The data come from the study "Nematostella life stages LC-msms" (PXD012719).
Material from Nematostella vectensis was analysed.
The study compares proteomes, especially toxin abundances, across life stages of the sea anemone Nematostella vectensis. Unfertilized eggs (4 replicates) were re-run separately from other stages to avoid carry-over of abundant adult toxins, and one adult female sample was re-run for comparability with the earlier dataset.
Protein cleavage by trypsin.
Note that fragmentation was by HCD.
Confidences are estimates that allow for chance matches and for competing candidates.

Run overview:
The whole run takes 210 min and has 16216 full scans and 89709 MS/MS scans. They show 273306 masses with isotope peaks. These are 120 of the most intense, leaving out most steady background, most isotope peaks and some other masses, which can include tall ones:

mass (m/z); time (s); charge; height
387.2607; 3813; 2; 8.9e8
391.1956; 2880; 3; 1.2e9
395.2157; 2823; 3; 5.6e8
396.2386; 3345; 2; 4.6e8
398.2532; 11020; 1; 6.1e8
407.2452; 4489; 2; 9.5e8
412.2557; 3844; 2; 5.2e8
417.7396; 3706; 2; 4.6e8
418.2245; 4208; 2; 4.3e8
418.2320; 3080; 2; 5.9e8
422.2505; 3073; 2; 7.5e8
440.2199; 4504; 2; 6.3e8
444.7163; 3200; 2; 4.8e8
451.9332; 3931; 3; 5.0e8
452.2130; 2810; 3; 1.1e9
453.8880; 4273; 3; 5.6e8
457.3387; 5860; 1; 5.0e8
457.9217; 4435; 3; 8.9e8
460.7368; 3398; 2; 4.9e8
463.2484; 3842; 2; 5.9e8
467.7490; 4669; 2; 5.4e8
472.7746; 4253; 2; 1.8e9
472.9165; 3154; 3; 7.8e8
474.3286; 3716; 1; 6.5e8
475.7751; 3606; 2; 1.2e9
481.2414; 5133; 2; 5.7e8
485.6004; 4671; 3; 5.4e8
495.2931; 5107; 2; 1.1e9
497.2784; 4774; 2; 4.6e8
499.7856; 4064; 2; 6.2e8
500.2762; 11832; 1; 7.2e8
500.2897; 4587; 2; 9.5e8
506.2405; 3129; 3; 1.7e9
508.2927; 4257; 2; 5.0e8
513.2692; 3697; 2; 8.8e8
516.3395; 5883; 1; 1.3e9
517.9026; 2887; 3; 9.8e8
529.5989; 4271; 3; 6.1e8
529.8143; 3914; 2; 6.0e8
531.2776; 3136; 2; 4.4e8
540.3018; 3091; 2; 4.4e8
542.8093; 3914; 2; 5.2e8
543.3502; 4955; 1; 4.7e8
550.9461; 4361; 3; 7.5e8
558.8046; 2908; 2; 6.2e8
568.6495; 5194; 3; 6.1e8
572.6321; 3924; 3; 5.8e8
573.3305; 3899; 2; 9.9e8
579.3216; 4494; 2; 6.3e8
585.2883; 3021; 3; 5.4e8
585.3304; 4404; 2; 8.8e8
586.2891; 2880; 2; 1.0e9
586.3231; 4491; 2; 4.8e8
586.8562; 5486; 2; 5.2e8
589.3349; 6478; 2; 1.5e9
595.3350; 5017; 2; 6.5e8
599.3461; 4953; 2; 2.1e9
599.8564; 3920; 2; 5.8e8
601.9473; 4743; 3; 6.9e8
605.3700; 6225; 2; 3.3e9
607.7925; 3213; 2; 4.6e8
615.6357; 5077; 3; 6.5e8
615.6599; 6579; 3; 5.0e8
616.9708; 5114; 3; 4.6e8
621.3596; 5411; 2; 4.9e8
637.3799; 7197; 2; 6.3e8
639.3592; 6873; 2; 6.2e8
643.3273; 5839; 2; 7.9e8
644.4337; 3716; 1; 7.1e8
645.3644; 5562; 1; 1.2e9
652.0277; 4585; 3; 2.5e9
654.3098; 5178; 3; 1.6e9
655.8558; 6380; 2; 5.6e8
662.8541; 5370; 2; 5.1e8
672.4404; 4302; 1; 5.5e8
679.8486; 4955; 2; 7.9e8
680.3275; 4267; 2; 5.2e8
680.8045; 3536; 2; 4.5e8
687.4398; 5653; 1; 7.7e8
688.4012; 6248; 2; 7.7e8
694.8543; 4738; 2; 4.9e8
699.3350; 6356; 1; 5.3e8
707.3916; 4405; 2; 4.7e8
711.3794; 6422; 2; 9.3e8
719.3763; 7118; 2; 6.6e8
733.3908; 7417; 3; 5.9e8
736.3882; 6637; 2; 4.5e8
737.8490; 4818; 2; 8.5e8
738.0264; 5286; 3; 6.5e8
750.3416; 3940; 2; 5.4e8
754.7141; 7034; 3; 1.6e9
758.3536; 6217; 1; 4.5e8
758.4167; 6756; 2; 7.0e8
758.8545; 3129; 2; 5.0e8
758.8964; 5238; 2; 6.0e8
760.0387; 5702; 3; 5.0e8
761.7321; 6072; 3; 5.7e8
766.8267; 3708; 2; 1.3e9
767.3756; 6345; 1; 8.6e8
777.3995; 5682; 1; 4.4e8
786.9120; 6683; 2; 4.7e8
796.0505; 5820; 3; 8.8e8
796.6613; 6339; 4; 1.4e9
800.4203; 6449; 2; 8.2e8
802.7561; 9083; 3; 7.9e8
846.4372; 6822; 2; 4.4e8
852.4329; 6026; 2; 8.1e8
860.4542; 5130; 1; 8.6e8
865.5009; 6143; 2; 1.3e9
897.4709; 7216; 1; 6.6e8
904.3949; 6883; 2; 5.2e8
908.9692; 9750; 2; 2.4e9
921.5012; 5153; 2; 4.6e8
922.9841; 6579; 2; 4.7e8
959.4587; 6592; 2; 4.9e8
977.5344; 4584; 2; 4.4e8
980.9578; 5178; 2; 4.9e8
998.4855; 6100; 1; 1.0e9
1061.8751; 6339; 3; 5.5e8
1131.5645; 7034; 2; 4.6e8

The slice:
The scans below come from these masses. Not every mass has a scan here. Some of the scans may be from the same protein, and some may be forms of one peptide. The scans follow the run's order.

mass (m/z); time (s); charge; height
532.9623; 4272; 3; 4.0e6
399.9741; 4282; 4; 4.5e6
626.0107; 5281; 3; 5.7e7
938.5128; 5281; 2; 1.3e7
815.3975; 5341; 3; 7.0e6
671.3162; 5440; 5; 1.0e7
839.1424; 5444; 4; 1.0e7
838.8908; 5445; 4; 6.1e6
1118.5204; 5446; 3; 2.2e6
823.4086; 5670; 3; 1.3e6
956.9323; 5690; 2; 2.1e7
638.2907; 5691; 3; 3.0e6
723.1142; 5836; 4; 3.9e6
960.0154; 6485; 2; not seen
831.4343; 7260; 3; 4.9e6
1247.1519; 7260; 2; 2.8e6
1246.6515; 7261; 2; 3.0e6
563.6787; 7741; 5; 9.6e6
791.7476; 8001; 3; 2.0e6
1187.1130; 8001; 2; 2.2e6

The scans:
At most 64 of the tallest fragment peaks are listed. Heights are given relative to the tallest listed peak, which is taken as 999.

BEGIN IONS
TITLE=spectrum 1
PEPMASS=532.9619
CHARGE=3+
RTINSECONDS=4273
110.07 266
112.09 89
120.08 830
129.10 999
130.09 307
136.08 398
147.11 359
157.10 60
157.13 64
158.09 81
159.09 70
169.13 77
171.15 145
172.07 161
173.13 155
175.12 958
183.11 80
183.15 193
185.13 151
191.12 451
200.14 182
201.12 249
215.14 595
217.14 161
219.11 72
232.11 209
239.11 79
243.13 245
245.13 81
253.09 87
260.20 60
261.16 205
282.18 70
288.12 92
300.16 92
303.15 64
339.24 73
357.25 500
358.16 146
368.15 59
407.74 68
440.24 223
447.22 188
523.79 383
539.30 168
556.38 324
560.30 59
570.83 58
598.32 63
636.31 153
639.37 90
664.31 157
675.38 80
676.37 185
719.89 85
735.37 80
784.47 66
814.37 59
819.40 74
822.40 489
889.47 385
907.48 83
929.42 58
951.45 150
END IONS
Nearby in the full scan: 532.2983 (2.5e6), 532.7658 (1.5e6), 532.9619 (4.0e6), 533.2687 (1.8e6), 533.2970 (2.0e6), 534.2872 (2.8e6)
Interpreted peaks: 147.11 y1 +K; 260.20 y2 +L; 357.25 y3 +P; 556.38 y5 +AK; 570.83 y10 2+; 639.37 y11 2+ +H; 219.11 b2 +AF; 814.37 b7; 129.10 y1-H2O; 130.09 y1-NH3; 339.24 y3-H2O; 191.12 a2; 358.16 internal DLE; 110.07 imm H; 120.08 imm F
Proposed sequence: AFTHDLENLAKPLK, 0.99

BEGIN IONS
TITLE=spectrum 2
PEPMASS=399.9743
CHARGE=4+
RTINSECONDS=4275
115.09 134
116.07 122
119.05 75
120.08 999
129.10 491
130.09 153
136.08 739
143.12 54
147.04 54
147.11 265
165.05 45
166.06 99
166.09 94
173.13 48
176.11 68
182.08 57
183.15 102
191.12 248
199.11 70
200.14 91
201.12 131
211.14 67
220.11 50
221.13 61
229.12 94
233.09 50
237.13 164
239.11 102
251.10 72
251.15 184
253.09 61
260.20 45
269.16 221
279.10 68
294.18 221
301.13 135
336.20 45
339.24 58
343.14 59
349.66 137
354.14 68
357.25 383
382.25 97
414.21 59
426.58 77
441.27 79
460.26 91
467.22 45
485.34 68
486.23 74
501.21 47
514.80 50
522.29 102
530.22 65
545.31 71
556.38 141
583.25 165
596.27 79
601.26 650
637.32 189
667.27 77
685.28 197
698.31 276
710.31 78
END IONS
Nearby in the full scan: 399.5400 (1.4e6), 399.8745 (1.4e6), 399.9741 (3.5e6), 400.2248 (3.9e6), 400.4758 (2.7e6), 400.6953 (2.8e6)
The same neutral mass as scan 1, in a different charge state and at about the same time. Shared peaks include that scan's y1, y2, y3 and y5.
Interpreted peaks: 147.11 y1 +K; 260.20 y2 +L; 357.25 y3 +P; 485.34 y4 +K; 556.38 y5 +A; 426.58 y11 3+; 460.26 y12 3+ +T; 414.21 b11 3+; 129.10 y1-H2O; 130.09 y1-NH3; 339.24 y3-H2O; 220.11 b4-H2O 2+; 191.12 a2; 354.14 internal THD; 467.22 internal THDL; 501.21 internal FTHD; 120.08 imm F
Proposed sequence: AFTHDLENLAKPLK, 0.99

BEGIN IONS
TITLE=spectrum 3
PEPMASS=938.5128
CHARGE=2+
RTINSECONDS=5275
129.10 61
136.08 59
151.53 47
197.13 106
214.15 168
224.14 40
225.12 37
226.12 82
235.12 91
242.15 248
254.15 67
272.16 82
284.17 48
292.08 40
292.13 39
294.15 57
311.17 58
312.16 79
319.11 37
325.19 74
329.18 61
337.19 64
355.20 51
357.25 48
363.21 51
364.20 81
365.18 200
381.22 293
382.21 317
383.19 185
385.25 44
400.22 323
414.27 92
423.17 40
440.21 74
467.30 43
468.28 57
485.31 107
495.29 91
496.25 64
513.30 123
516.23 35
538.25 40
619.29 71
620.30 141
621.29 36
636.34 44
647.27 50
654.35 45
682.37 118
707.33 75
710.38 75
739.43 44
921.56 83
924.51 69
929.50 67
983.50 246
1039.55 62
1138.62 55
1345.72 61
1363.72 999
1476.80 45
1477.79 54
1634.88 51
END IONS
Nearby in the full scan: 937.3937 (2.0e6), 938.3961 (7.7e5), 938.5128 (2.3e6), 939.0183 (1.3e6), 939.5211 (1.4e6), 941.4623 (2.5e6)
Interpreted peaks: 284.17 y2 +HK; 381.22 y3 +P; 496.25 y4 +D; 710.38 y6 +TI; 924.51 y8 +TI; 1039.55 y9 +D; 1138.62 y10 +V; 1363.72 y12 +PQ; 682.37 y12 2+; 1476.80 y13 +I; 1634.88 y15 +SA; 242.15 b2 +QL; 329.18 b3 +S; 400.22 b4 +A; 513.30 b5 +I; 129.10 y1-H2O; 363.21 y3-H2O; 364.20 y3-NH3; 1345.72 y12-H2O; 224.14 b2-H2O; 225.12 b2-NH3; 311.17 b3-H2O; 312.16 b3-NH3; 382.21 b4-H2O; 383.19 b4-NH3; 495.29 b5-H2O; 1477.79 b14-H2O; 214.15 a2; 485.31 a5; 929.50 parent-H2O 2+; 226.12 internal PQ; 235.12 internal PH; 254.15 internal LSA-H2O; 272.16 internal LSA; 325.19 internal PQV; 385.25 internal LSAI; 440.21 internal PQVD; 654.35 internal PQVDTI
Proposed sequence: QLSAIPQVDTITIDPHK, 0.99

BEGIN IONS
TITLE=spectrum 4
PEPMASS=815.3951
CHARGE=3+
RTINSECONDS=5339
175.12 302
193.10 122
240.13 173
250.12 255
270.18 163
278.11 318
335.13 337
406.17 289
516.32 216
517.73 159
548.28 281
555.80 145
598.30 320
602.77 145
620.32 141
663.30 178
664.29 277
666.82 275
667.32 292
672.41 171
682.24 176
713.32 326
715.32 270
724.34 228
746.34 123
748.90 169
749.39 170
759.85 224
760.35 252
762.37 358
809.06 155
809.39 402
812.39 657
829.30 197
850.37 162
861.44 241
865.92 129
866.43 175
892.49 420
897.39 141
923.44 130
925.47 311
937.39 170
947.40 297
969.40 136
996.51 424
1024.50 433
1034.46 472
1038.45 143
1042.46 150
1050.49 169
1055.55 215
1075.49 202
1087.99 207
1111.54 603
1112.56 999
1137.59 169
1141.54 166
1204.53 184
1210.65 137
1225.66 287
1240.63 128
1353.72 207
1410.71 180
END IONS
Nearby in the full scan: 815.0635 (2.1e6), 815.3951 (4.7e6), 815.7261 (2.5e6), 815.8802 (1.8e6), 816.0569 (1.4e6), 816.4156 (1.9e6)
Interpreted peaks: 175.12 y1 +R; 664.29 y6; 850.37 y7 +W; 937.39 y8 +S; 1034.46 y9 +P; 517.73 y9 2+; 1038.45 y18 2+; 1087.99 y19 2+ +V; 270.18 b3 +LGV; 1410.71 b13; 809.39 parent-H2O 3+
Proposed sequence: LGVVNERPELGMDPSWSETGDR, 0.90

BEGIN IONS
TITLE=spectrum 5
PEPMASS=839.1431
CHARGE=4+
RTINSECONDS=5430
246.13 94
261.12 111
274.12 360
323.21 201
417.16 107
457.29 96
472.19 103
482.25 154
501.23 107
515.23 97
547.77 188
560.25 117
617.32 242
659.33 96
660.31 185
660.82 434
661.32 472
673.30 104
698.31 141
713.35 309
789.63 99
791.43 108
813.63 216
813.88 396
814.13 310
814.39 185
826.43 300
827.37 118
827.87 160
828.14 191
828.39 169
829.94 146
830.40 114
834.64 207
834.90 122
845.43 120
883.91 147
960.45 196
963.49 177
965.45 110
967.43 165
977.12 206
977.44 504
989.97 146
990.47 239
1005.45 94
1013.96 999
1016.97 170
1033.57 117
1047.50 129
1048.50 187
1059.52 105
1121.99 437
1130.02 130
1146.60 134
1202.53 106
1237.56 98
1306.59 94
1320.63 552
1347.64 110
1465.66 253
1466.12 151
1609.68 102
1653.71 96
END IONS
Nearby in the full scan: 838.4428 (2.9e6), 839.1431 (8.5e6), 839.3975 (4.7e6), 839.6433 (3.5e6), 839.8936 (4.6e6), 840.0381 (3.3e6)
Interpreted peaks: 713.35 y6; 826.43 y7 +L; 963.49 y8 +H; 482.25 y8 2+; 547.77 y9 2+ +M; 1320.63 y11 +PE; 660.82 y11 2+; 989.97 y16 2+; 660.31 y16 3+; 977.12 y24 3+; 813.63 y27 4+ +PPK; 1237.56 b11; 967.43 b16 2+; 1016.97 b17 2+ +V; 1130.02 b19 2+ +PE; 834.64 parent-NH3 4+; 323.21 internal PPK; 560.25 internal PEWF; 661.32 y11 2+ isotope; 813.88 y27 4+ isotope; 814.13 y27 4+ 2nd isotope; 834.90 parent-NH3 4+ isotope; 990.47 y16 2+ isotope
Proposed sequence: TPPKPVDEDEEHPEWFVPEMHLSNYTTK as its M+1 isotope, 0.90

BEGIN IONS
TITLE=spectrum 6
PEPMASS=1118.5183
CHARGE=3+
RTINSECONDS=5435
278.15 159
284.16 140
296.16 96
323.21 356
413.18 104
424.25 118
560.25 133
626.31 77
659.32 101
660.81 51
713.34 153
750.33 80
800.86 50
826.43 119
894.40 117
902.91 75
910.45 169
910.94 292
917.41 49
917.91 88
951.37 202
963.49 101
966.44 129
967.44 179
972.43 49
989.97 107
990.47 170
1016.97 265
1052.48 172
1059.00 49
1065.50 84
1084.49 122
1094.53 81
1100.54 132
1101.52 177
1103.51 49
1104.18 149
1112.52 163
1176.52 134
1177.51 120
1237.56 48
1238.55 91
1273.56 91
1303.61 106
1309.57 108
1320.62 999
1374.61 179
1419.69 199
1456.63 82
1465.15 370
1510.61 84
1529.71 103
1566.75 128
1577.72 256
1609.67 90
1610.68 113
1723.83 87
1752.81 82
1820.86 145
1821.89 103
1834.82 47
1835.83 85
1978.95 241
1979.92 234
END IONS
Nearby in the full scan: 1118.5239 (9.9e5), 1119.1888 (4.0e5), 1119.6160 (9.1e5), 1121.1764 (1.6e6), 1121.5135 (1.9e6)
Interpreted peaks: 626.31 y5; 713.34 y6 +S; 826.43 y7 +L; 963.49 y8 +H; 1094.53 y9 +M; 1320.62 y11 +PE; 660.81 y11 2+; 1419.69 y12 +V; 1566.75 y13 +F; 1978.95 y16 +PEW; 989.97 y16 2+; 1309.57 y21 2+; 1465.15 y24 2+ +PVD; 1577.72 y26 2+ +PK; 296.16 b3 +TPP; 424.25 b4 +K; 1237.56 b11; 1374.61 b12 +H; 800.86 b14 2+ +PE; 967.44 b16 2+ +WF; 1016.97 b17 2+ +V; 1065.50 b18 2+ +P; 1303.61 y11-NH3; 1456.63 y24-NH3 2+; 278.15 b3-H2O; 1112.52 parent-NH3 3+; 323.21 internal PPK; 413.18 internal PEW; 560.25 internal PEWF; 659.32 internal PEWFV; 990.47 y16 2+ isotope
Proposed sequence: TPPKPVDEDEEHPEWFVPEMHLSNYTTK as its M+1 isotope, 0.99

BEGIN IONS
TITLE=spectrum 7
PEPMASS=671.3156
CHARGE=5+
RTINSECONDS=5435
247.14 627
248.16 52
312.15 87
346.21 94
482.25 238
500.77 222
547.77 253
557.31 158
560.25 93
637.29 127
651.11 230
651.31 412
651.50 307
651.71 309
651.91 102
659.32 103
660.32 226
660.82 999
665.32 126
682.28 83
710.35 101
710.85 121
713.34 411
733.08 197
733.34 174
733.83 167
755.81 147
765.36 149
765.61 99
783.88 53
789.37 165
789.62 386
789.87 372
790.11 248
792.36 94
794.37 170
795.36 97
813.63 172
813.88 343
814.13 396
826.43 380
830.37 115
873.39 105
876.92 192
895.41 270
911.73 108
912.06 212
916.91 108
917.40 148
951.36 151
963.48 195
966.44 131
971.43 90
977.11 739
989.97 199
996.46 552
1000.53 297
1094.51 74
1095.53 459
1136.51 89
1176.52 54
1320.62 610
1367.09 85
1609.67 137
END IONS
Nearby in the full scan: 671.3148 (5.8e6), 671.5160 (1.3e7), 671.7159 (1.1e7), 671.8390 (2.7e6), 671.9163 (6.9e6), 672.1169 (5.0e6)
Interpreted peaks: 248.16 y2 +TK; 713.34 y6; 826.43 y7 +L; 963.48 y8 +H; 482.25 y8 2+; 1094.51 y9 +M; 547.77 y9 2+; 1320.62 y11 +PE; 660.82 y11 2+; 710.35 y12 2+ +V; 783.88 y13 2+ +F; 876.92 y14 2+ +W; 989.97 y16 2+ +PE; 660.32 y16 3+; 830.37 y20 3+; 873.39 y21 3+ +E; 1367.09 y22 2+ +D; 911.73 y22 3+; 977.11 y24 3+ +PV; 651.11 y27 5+ +PPK; 792.36 b14-NH3 2+; 312.15 internal PVD; 560.25 internal PEWF; 659.32 internal PEWFV; 651.31 y27 5+ isotope; 651.50 y27 5+ 2nd isotope; 710.85 y12 2+ isotope; 912.06 y22 3+ isotope
Proposed sequence: TPPKPVDEDEEHPEWFVPEMHLSNYTTK, 0.99

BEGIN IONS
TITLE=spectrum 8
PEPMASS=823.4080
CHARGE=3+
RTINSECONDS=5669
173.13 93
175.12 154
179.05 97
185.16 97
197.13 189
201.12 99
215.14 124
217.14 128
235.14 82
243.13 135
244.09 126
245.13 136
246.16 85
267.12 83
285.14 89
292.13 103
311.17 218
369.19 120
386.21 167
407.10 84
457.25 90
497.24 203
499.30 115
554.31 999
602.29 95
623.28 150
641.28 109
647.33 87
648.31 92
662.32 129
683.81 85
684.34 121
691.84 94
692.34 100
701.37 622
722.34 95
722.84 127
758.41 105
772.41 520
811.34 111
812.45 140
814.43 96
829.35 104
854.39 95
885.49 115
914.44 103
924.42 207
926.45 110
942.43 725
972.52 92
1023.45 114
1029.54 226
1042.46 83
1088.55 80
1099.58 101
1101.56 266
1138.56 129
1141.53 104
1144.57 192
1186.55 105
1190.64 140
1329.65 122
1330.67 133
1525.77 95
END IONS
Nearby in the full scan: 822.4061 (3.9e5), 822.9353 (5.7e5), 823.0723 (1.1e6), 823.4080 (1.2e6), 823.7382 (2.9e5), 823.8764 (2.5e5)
Interpreted peaks: 175.12 y1 +R; 386.21 y3 +PN; 457.25 y4 +A; 554.31 y5 +P; 701.37 y6 +F; 772.41 y7 +A; 885.49 y8 +L; 972.52 y9 +S; 1029.54 y10 +G; 1144.57 y11 +D; 1329.65 y13 +NA; 1525.77 y15 +PV; 285.14 b2 +HF; 641.28 b6; 829.35 b8 +ST; 942.43 b9 +L; 1138.56 b11 +PV; 662.32 b13 2+ +NA; 369.19 y3-NH3; 684.34 y6-NH3; 811.34 b8-H2O; 924.42 b9-H2O; 914.44 a9; 173.13 internal SL-CO; 197.13 internal PV; 201.12 internal SL; 215.14 internal TL; 244.09 internal ADG; 245.13 internal FP; 311.17 internal PVN; 497.24 internal PVNAD
Proposed sequence: HFSGPDSTLPVNADGSLAFPAPNR as its M+1 isotope, 0.99

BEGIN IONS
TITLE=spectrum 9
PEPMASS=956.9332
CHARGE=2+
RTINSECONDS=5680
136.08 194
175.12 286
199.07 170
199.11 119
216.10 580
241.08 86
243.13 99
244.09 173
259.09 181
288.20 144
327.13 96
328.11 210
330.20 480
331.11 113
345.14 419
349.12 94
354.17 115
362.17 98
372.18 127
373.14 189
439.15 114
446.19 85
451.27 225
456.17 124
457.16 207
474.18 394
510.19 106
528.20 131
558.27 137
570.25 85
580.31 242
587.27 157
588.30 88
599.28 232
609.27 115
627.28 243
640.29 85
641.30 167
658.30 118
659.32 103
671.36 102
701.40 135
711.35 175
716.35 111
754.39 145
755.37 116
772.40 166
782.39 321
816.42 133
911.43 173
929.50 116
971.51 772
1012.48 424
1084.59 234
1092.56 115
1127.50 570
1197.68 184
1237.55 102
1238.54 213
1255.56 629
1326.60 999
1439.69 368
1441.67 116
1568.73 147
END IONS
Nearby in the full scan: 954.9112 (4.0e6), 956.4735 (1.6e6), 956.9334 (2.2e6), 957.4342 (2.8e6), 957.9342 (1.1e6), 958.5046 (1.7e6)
Interpreted peaks: 175.12 y1 +R; 288.20 y2 +L; 451.27 y3 +Y; 580.31 y4 +E; 711.35 y5 +M; 782.39 y6 +A; 911.43 y7 +E; 1012.48 y8 +T; 1127.50 y9 +D; 1255.56 y10 +Q; 1326.60 y11 +A; 1439.69 y12 +L; 1568.73 y13 +E; 216.10 b2 +TN; 345.14 b3 +E; 474.18 b4 +E; 587.27 b5 +L; 658.30 b6 +A; 1237.55 y10-H2O; 1238.54 y10-NH3; 199.07 b2-NH3; 327.13 b3-H2O; 328.11 b3-NH3; 456.17 b4-H2O; 457.16 b4-NH3; 570.25 b5-NH3; 640.29 b6-H2O; 446.19 a4; 241.08 internal EE-H2O; 243.13 internal EL; 244.09 internal NE; 259.09 internal EE; 354.17 internal EEL-H2O; 372.18 internal EEL; 373.14 internal NEE; 136.08 imm Y
Proposed sequence: TNEELAQDTEAMEYLR, 0.99

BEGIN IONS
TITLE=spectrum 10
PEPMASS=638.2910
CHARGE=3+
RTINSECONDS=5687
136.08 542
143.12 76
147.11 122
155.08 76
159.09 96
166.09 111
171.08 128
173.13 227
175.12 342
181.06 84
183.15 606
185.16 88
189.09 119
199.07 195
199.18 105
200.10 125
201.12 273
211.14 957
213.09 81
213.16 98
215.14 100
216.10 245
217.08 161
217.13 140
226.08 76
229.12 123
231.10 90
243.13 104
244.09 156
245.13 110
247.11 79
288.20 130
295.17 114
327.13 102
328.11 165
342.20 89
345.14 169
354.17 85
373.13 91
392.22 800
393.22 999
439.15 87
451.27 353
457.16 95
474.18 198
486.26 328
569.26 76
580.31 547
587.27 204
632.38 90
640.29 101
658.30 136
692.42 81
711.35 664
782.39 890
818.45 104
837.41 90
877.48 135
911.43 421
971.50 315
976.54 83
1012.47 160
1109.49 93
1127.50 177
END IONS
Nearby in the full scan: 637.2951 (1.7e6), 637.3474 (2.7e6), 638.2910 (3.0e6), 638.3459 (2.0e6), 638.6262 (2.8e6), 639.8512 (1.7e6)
Same neutral mass as scan 9, in a different charge state and at about the same time. The peaks in common include that scan's y2, y3, y4, y5, y6, y7, y8 and y9.
Interpreted peaks: 175.12 y1 +R; 288.20 y2 +L; 451.27 y3 +Y; 580.31 y4 +E; 711.35 y5 +M; 782.39 y6 +A; 911.43 y7 +E; 1012.47 y8 +T; 1127.50 y9 +D; 216.10 b2 +TN; 345.14 b3 +E; 474.18 b4 +E; 587.27 b5 +L; 658.30 b6 +A; 1109.49 y9-H2O; 199.07 b2-NH3; 327.13 b3-H2O; 328.11 b3-NH3; 457.16 b4-NH3; 569.26 b5-H2O; 640.29 b6-H2O; 189.09 internal DT-CO; 200.10 internal AQ; 213.09 internal TE-H2O; 215.14 internal EL-CO; 217.08 internal DT; 226.08 internal NE-H2O; 231.10 internal TE; 243.13 internal EL; 244.09 internal NE; 373.13 internal NEE; 136.08 imm Y
Proposed sequence: TNEELAQDTEAMEYLR, 0.99

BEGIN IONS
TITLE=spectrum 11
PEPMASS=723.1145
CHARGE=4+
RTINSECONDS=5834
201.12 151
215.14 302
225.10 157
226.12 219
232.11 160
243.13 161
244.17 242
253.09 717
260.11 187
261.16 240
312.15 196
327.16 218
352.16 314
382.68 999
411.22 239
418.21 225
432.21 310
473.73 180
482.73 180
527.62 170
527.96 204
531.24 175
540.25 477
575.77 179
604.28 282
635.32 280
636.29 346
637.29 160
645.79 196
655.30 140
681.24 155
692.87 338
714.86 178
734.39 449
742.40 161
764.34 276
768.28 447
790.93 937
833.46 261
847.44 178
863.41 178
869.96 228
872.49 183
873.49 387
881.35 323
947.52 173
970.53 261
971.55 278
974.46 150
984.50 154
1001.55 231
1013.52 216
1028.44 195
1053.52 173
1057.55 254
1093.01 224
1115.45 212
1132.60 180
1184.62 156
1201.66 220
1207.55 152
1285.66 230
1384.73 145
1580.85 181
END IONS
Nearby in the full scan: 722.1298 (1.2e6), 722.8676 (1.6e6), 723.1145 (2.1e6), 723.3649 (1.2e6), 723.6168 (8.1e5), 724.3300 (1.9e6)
Interpreted peaks: 261.16 y2 +NK; 635.32 y5 +TC[Carbamidomethyl]L; 734.39 y6 +V; 833.46 y7 +V; 1057.55 y9 +SH; 1285.66 y11 +DL; 1384.73 y12 +V; 692.87 y12 2+; 742.40 y13 2+ +V; 1580.85 y14 +P; 790.93 y14 2+; 527.62 y14 3+; 869.96 y16 2+ +GT; 1013.52 y19 2+ +TDA; 253.09 b2 +DH; 352.16 b3 +V; 636.29 b5 +FH; 764.34 b6 +Q; 382.68 b6 2+; 863.41 b7 +V; 432.21 b7 2+; 482.73 b8 2+ +T; 540.25 b9 2+ +D; 575.77 b10 2+ +A; 1207.55 b11 +G; 604.28 b11 2+; 473.73 b8-H2O 2+; 531.24 b9-H2O 2+; 645.79 b12-H2O 2+; 225.10 a2; 201.12 internal VT; 411.22 internal PVVD; 527.96 y14 3+ isotope
Proposed sequence: DHVFHQVTDAGTPVVDLSHVVTC[Carbamidomethyl]LNK as its M+1 isotope, 0.99

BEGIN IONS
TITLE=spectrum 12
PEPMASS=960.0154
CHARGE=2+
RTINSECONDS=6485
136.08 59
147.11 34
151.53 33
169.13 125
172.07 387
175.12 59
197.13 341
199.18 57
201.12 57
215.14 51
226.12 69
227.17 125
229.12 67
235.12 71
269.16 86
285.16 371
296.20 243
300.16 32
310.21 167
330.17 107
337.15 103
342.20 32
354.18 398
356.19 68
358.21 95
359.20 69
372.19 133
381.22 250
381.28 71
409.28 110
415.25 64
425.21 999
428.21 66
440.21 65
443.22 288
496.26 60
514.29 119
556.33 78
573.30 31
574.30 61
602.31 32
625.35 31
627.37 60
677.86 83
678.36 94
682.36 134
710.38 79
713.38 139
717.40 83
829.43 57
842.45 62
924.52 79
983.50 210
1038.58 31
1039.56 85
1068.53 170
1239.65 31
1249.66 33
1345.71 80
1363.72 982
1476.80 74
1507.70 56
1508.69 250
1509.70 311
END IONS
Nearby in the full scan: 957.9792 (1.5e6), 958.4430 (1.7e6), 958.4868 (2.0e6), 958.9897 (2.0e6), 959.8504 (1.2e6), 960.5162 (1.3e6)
Against scan 3, this peptide measures about 43.01 Da heavier. Recurring here: that scan's y3, y6, y8, y12, y12 2+ and y13. Moved by the same mass: scan 3's b2 to 285.16, b3 to 372.19, b4 to 443.22.
Interpreted peaks: 147.11 y1 +K; 381.22 y3 +PH; 710.38 y6 +TID; 924.52 y8 +TI; 1363.72 y12; 682.36 y12 2+; 1476.80 y13 +I; 172.07 b1 +[Carbamyl]-Q; 285.16 b2 +L; 372.19 b3 +S; 443.22 b4 +A; 1345.71 y12-H2O; 354.18 b3-H2O; 425.21 b4-H2O; 197.13 internal TI-H2O; 201.12 internal LS; 215.14 internal TI; 226.12 internal PQ; 229.12 internal ID; 235.12 internal PH; 330.17 internal DTI; 440.21 internal PQVD
Proposed sequence: [Carbamyl]-QLSAIPQVDTITIDPHK, 0.90

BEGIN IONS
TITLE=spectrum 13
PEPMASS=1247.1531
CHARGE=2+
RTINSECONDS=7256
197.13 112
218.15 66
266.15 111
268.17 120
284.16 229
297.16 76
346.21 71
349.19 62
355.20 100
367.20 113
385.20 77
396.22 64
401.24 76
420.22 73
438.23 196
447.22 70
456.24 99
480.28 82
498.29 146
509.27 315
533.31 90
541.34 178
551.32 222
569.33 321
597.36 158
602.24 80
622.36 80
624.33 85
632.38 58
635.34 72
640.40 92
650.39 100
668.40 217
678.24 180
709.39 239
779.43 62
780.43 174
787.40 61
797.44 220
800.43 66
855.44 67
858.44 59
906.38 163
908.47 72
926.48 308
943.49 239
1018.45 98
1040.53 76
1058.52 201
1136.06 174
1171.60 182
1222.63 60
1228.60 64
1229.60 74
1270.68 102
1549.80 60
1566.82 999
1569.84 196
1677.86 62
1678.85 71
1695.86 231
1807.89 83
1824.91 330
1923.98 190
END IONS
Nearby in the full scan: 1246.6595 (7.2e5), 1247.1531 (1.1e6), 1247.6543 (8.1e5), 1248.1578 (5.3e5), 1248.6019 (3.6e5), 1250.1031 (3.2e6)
Interpreted peaks: 218.15 y2 +AK; 346.21 y3 +Q; 509.27 y4 +Y; 622.36 y5 +I; 709.39 y6 +S; 780.43 y7 +A; 943.49 y8 +Y; 1058.52 y9 +D; 1171.60 y10 +I; 1270.68 y11 +V; 1566.82 y14 +PAQ; 1695.86 y15 +E; 1824.91 y16 +E; 1923.98 y17 +V; 268.17 b3 +APV; 355.20 b4 +S; 456.24 b5 +T; 569.33 b6 +L; 668.40 b7 +V; 797.44 b8 +E; 926.48 b9 +E; 1222.63 b12 +PAQ; 1549.80 b15 +VID; 1677.86 y15-H2O; 1678.85 y15-NH3; 438.23 b5-H2O; 551.32 b6-H2O; 650.39 b7-H2O; 779.43 b8-H2O; 908.47 b9-H2O; 541.34 a6; 640.40 a7; 197.13 internal PV; 266.15 internal PVS-H2O; 284.16 internal PVS; 297.16 internal PAQ; 385.20 internal PVST; 396.22 internal PAQV; 401.24 internal VSTL; 498.29 internal PVSTL; 597.36 internal PVSTLV; 624.33 internal PAQVID
Proposed sequence: APVSTLVEEPAQVIDYASIYQAK as its M+1 isotope, 0.99

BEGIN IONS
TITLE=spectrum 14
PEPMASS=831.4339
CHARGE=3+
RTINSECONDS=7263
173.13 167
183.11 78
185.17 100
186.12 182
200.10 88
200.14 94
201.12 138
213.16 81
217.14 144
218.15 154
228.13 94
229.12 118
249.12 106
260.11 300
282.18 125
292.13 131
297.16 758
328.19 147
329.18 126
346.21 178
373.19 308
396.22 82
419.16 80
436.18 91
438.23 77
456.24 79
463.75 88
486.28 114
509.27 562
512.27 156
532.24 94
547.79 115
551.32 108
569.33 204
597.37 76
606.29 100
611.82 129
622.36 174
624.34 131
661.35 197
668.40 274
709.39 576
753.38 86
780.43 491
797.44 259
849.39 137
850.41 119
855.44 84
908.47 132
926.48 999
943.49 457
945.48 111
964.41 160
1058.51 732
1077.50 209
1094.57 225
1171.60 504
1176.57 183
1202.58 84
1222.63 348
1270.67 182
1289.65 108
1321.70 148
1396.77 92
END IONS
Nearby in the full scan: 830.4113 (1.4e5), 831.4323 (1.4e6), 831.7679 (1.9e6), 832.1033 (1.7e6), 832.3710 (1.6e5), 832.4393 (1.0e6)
Interpreted peaks: 218.15 y2 +AK; 346.21 y3 +Q; 509.27 y4 +Y; 622.36 y5 +I; 709.39 y6 +S; 780.43 y7 +A; 943.49 y8 +Y; 1058.51 y9 +D; 1171.60 y10 +I; 1270.67 y11 +V; 456.24 b5; 569.33 b6 +L; 668.40 b7 +V; 797.44 b8 +E; 926.48 b9 +E; 1094.57 b11 +PA; 1222.63 b12 +Q; 1321.70 b13 +V; 200.14 y2-H2O; 201.12 y2-NH3; 329.18 y3-NH3; 438.23 b5-H2O; 551.32 b6-H2O; 908.47 b9-H2O; 185.17 internal LV-CO; 200.10 internal AQ; 213.16 internal LV; 228.13 internal QV; 229.12 internal VE; 292.13 internal YQ; 297.16 internal PAQ; 396.22 internal PAQV; 624.34 internal PAQVID
Proposed sequence: APVSTLVEEPAQVIDYASIYQAK, 0.98

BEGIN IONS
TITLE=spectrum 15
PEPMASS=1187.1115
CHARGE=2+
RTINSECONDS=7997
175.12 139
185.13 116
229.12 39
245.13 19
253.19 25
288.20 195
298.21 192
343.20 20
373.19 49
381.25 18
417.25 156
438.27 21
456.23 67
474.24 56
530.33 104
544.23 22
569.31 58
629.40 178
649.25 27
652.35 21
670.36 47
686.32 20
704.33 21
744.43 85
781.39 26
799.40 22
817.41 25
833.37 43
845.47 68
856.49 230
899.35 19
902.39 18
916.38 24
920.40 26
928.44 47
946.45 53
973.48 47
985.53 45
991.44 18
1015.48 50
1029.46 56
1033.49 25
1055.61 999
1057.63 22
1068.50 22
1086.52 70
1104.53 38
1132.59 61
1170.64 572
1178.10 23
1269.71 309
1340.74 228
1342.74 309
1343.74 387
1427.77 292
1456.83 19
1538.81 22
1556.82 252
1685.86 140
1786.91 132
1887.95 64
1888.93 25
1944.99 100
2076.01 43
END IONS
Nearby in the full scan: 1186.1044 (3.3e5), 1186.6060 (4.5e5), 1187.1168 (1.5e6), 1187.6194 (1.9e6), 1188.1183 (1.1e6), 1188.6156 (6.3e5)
Interpreted peaks: 175.12 y1 +R; 288.20 y2 +L; 417.25 y3 +E; 530.33 y4 +I; 629.40 y5 +V; 744.43 y6 +D; 845.47 y7 +T; 1055.61 y9 +PL; 1170.64 y10 +D; 1269.71 y11 +V; 1340.74 y12 +A; 1427.77 y13 +S; 1556.82 y14 +E; 1685.86 y15 +E; 1786.91 y16 +T; 1887.95 y17 +T; 1944.99 y18 +G; 2076.01 y19 +M; 185.13 b2 +IA; 298.21 b3 +I; 817.41 b8; 946.45 b9 +E; 1033.49 b10 +S; 1104.53 b11 +A; 1538.81 y14-H2O; 569.31 b6-H2O; 670.36 b7-H2O; 799.40 b8-H2O; 928.44 b9-H2O; 1015.48 b10-H2O; 1086.52 b11-H2O; 1178.10 parent-H2O 2+; 245.13 internal IM; 373.19 internal AIMG
Proposed sequence: IAIMGTTEESAVDPLTDVIELR, 0.99

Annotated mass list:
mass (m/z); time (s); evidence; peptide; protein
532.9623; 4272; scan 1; AFTHDLENLAKPLK; Src kinase-associated phosphoprotein 2 (A7RJQ6)
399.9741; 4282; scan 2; AFTHDLENLAKPLK; Src kinase-associated phosphoprotein 2 (A7RJQ6)
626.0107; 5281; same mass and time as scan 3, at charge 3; QLSAIPQVDTITIDPHK; Uncharacterized protein (A7S7J2)
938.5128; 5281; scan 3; QLSAIPQVDTITIDPHK; Uncharacterized protein (A7S7J2)
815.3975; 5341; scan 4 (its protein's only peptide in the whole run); LGVVNERPELGMDPSWSETGDR; PAN3 (rests on one peptide)
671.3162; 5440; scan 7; TPPKPVDEDEEHPEWFVPEMHLSNYTTK; Uncharacterized protein (A7S7J2)
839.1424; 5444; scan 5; TPPKPVDEDEEHPEWFVPEMHLSNYTTK as its M+1 isotope; Uncharacterized protein (A7S7J2)
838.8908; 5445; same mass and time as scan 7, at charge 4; TPPKPVDEDEEHPEWFVPEMHLSNYTTK; Uncharacterized protein (A7S7J2)
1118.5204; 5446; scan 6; TPPKPVDEDEEHPEWFVPEMHLSNYTTK as its M+1 isotope; Uncharacterized protein (A7S7J2)
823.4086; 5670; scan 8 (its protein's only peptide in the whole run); HFSGPDSTLPVNADGSLAFPAPNR as its M+1 isotope; PAN3 (rests on one peptide)
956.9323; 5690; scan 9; TNEELAQDTEAMEYLR; Uncharacterized protein (A7S7J2)
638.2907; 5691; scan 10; TNEELAQDTEAMEYLR; Uncharacterized protein (A7S7J2)
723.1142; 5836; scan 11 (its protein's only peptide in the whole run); DHVFHQVTDAGTPVVDLSHVVTC[Carbamidomethyl]LNK as its M+1 isotope; PAN3 (rests on one peptide)
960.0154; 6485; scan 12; [Carbamyl]-QLSAIPQVDTITIDPHK; Uncharacterized protein (A7S7J2)
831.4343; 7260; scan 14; APVSTLVEEPAQVIDYASIYQAK; Src kinase-associated phosphoprotein 2 (A7RJQ6)
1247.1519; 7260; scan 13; APVSTLVEEPAQVIDYASIYQAK as its M+1 isotope; Src kinase-associated phosphoprotein 2 (A7RJQ6)
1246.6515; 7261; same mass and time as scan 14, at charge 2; APVSTLVEEPAQVIDYASIYQAK; Src kinase-associated phosphoprotein 2 (A7RJQ6)
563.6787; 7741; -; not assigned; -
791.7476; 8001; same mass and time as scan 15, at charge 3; IAIMGTTEESAVDPLTDVIELR; Uncharacterized protein (A7S7J2)
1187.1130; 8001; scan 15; IAIMGTTEESAVDPLTDVIELR; Uncharacterized protein (A7S7J2)

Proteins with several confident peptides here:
- Scans 1, 2, 13 and 14: 2 peptides of Src kinase-associated phosphoprotein 2 (NEMVEDRAFT_v1g238787, A7RJQ6). These scans cover residues 214-227 and 667-689 of its 745 residues.
- Scans 3, 5, 6, 7, 9, 10, 12 and 15: 4 peptides of Uncharacterized protein (NEMVEDRAFT_v1g70038, A7S7J2). These scans cover residues 336-357, 385-429 and 554-569 of its 586 residues.
- Scans 4, 8 and 11: 3 peptides of PAN2-PAN3 deadenylation complex subunit PAN3 (PAN3, A7SCD7). These scans cover residues 169-192, 384-405 and 413-438 of its 482 residues.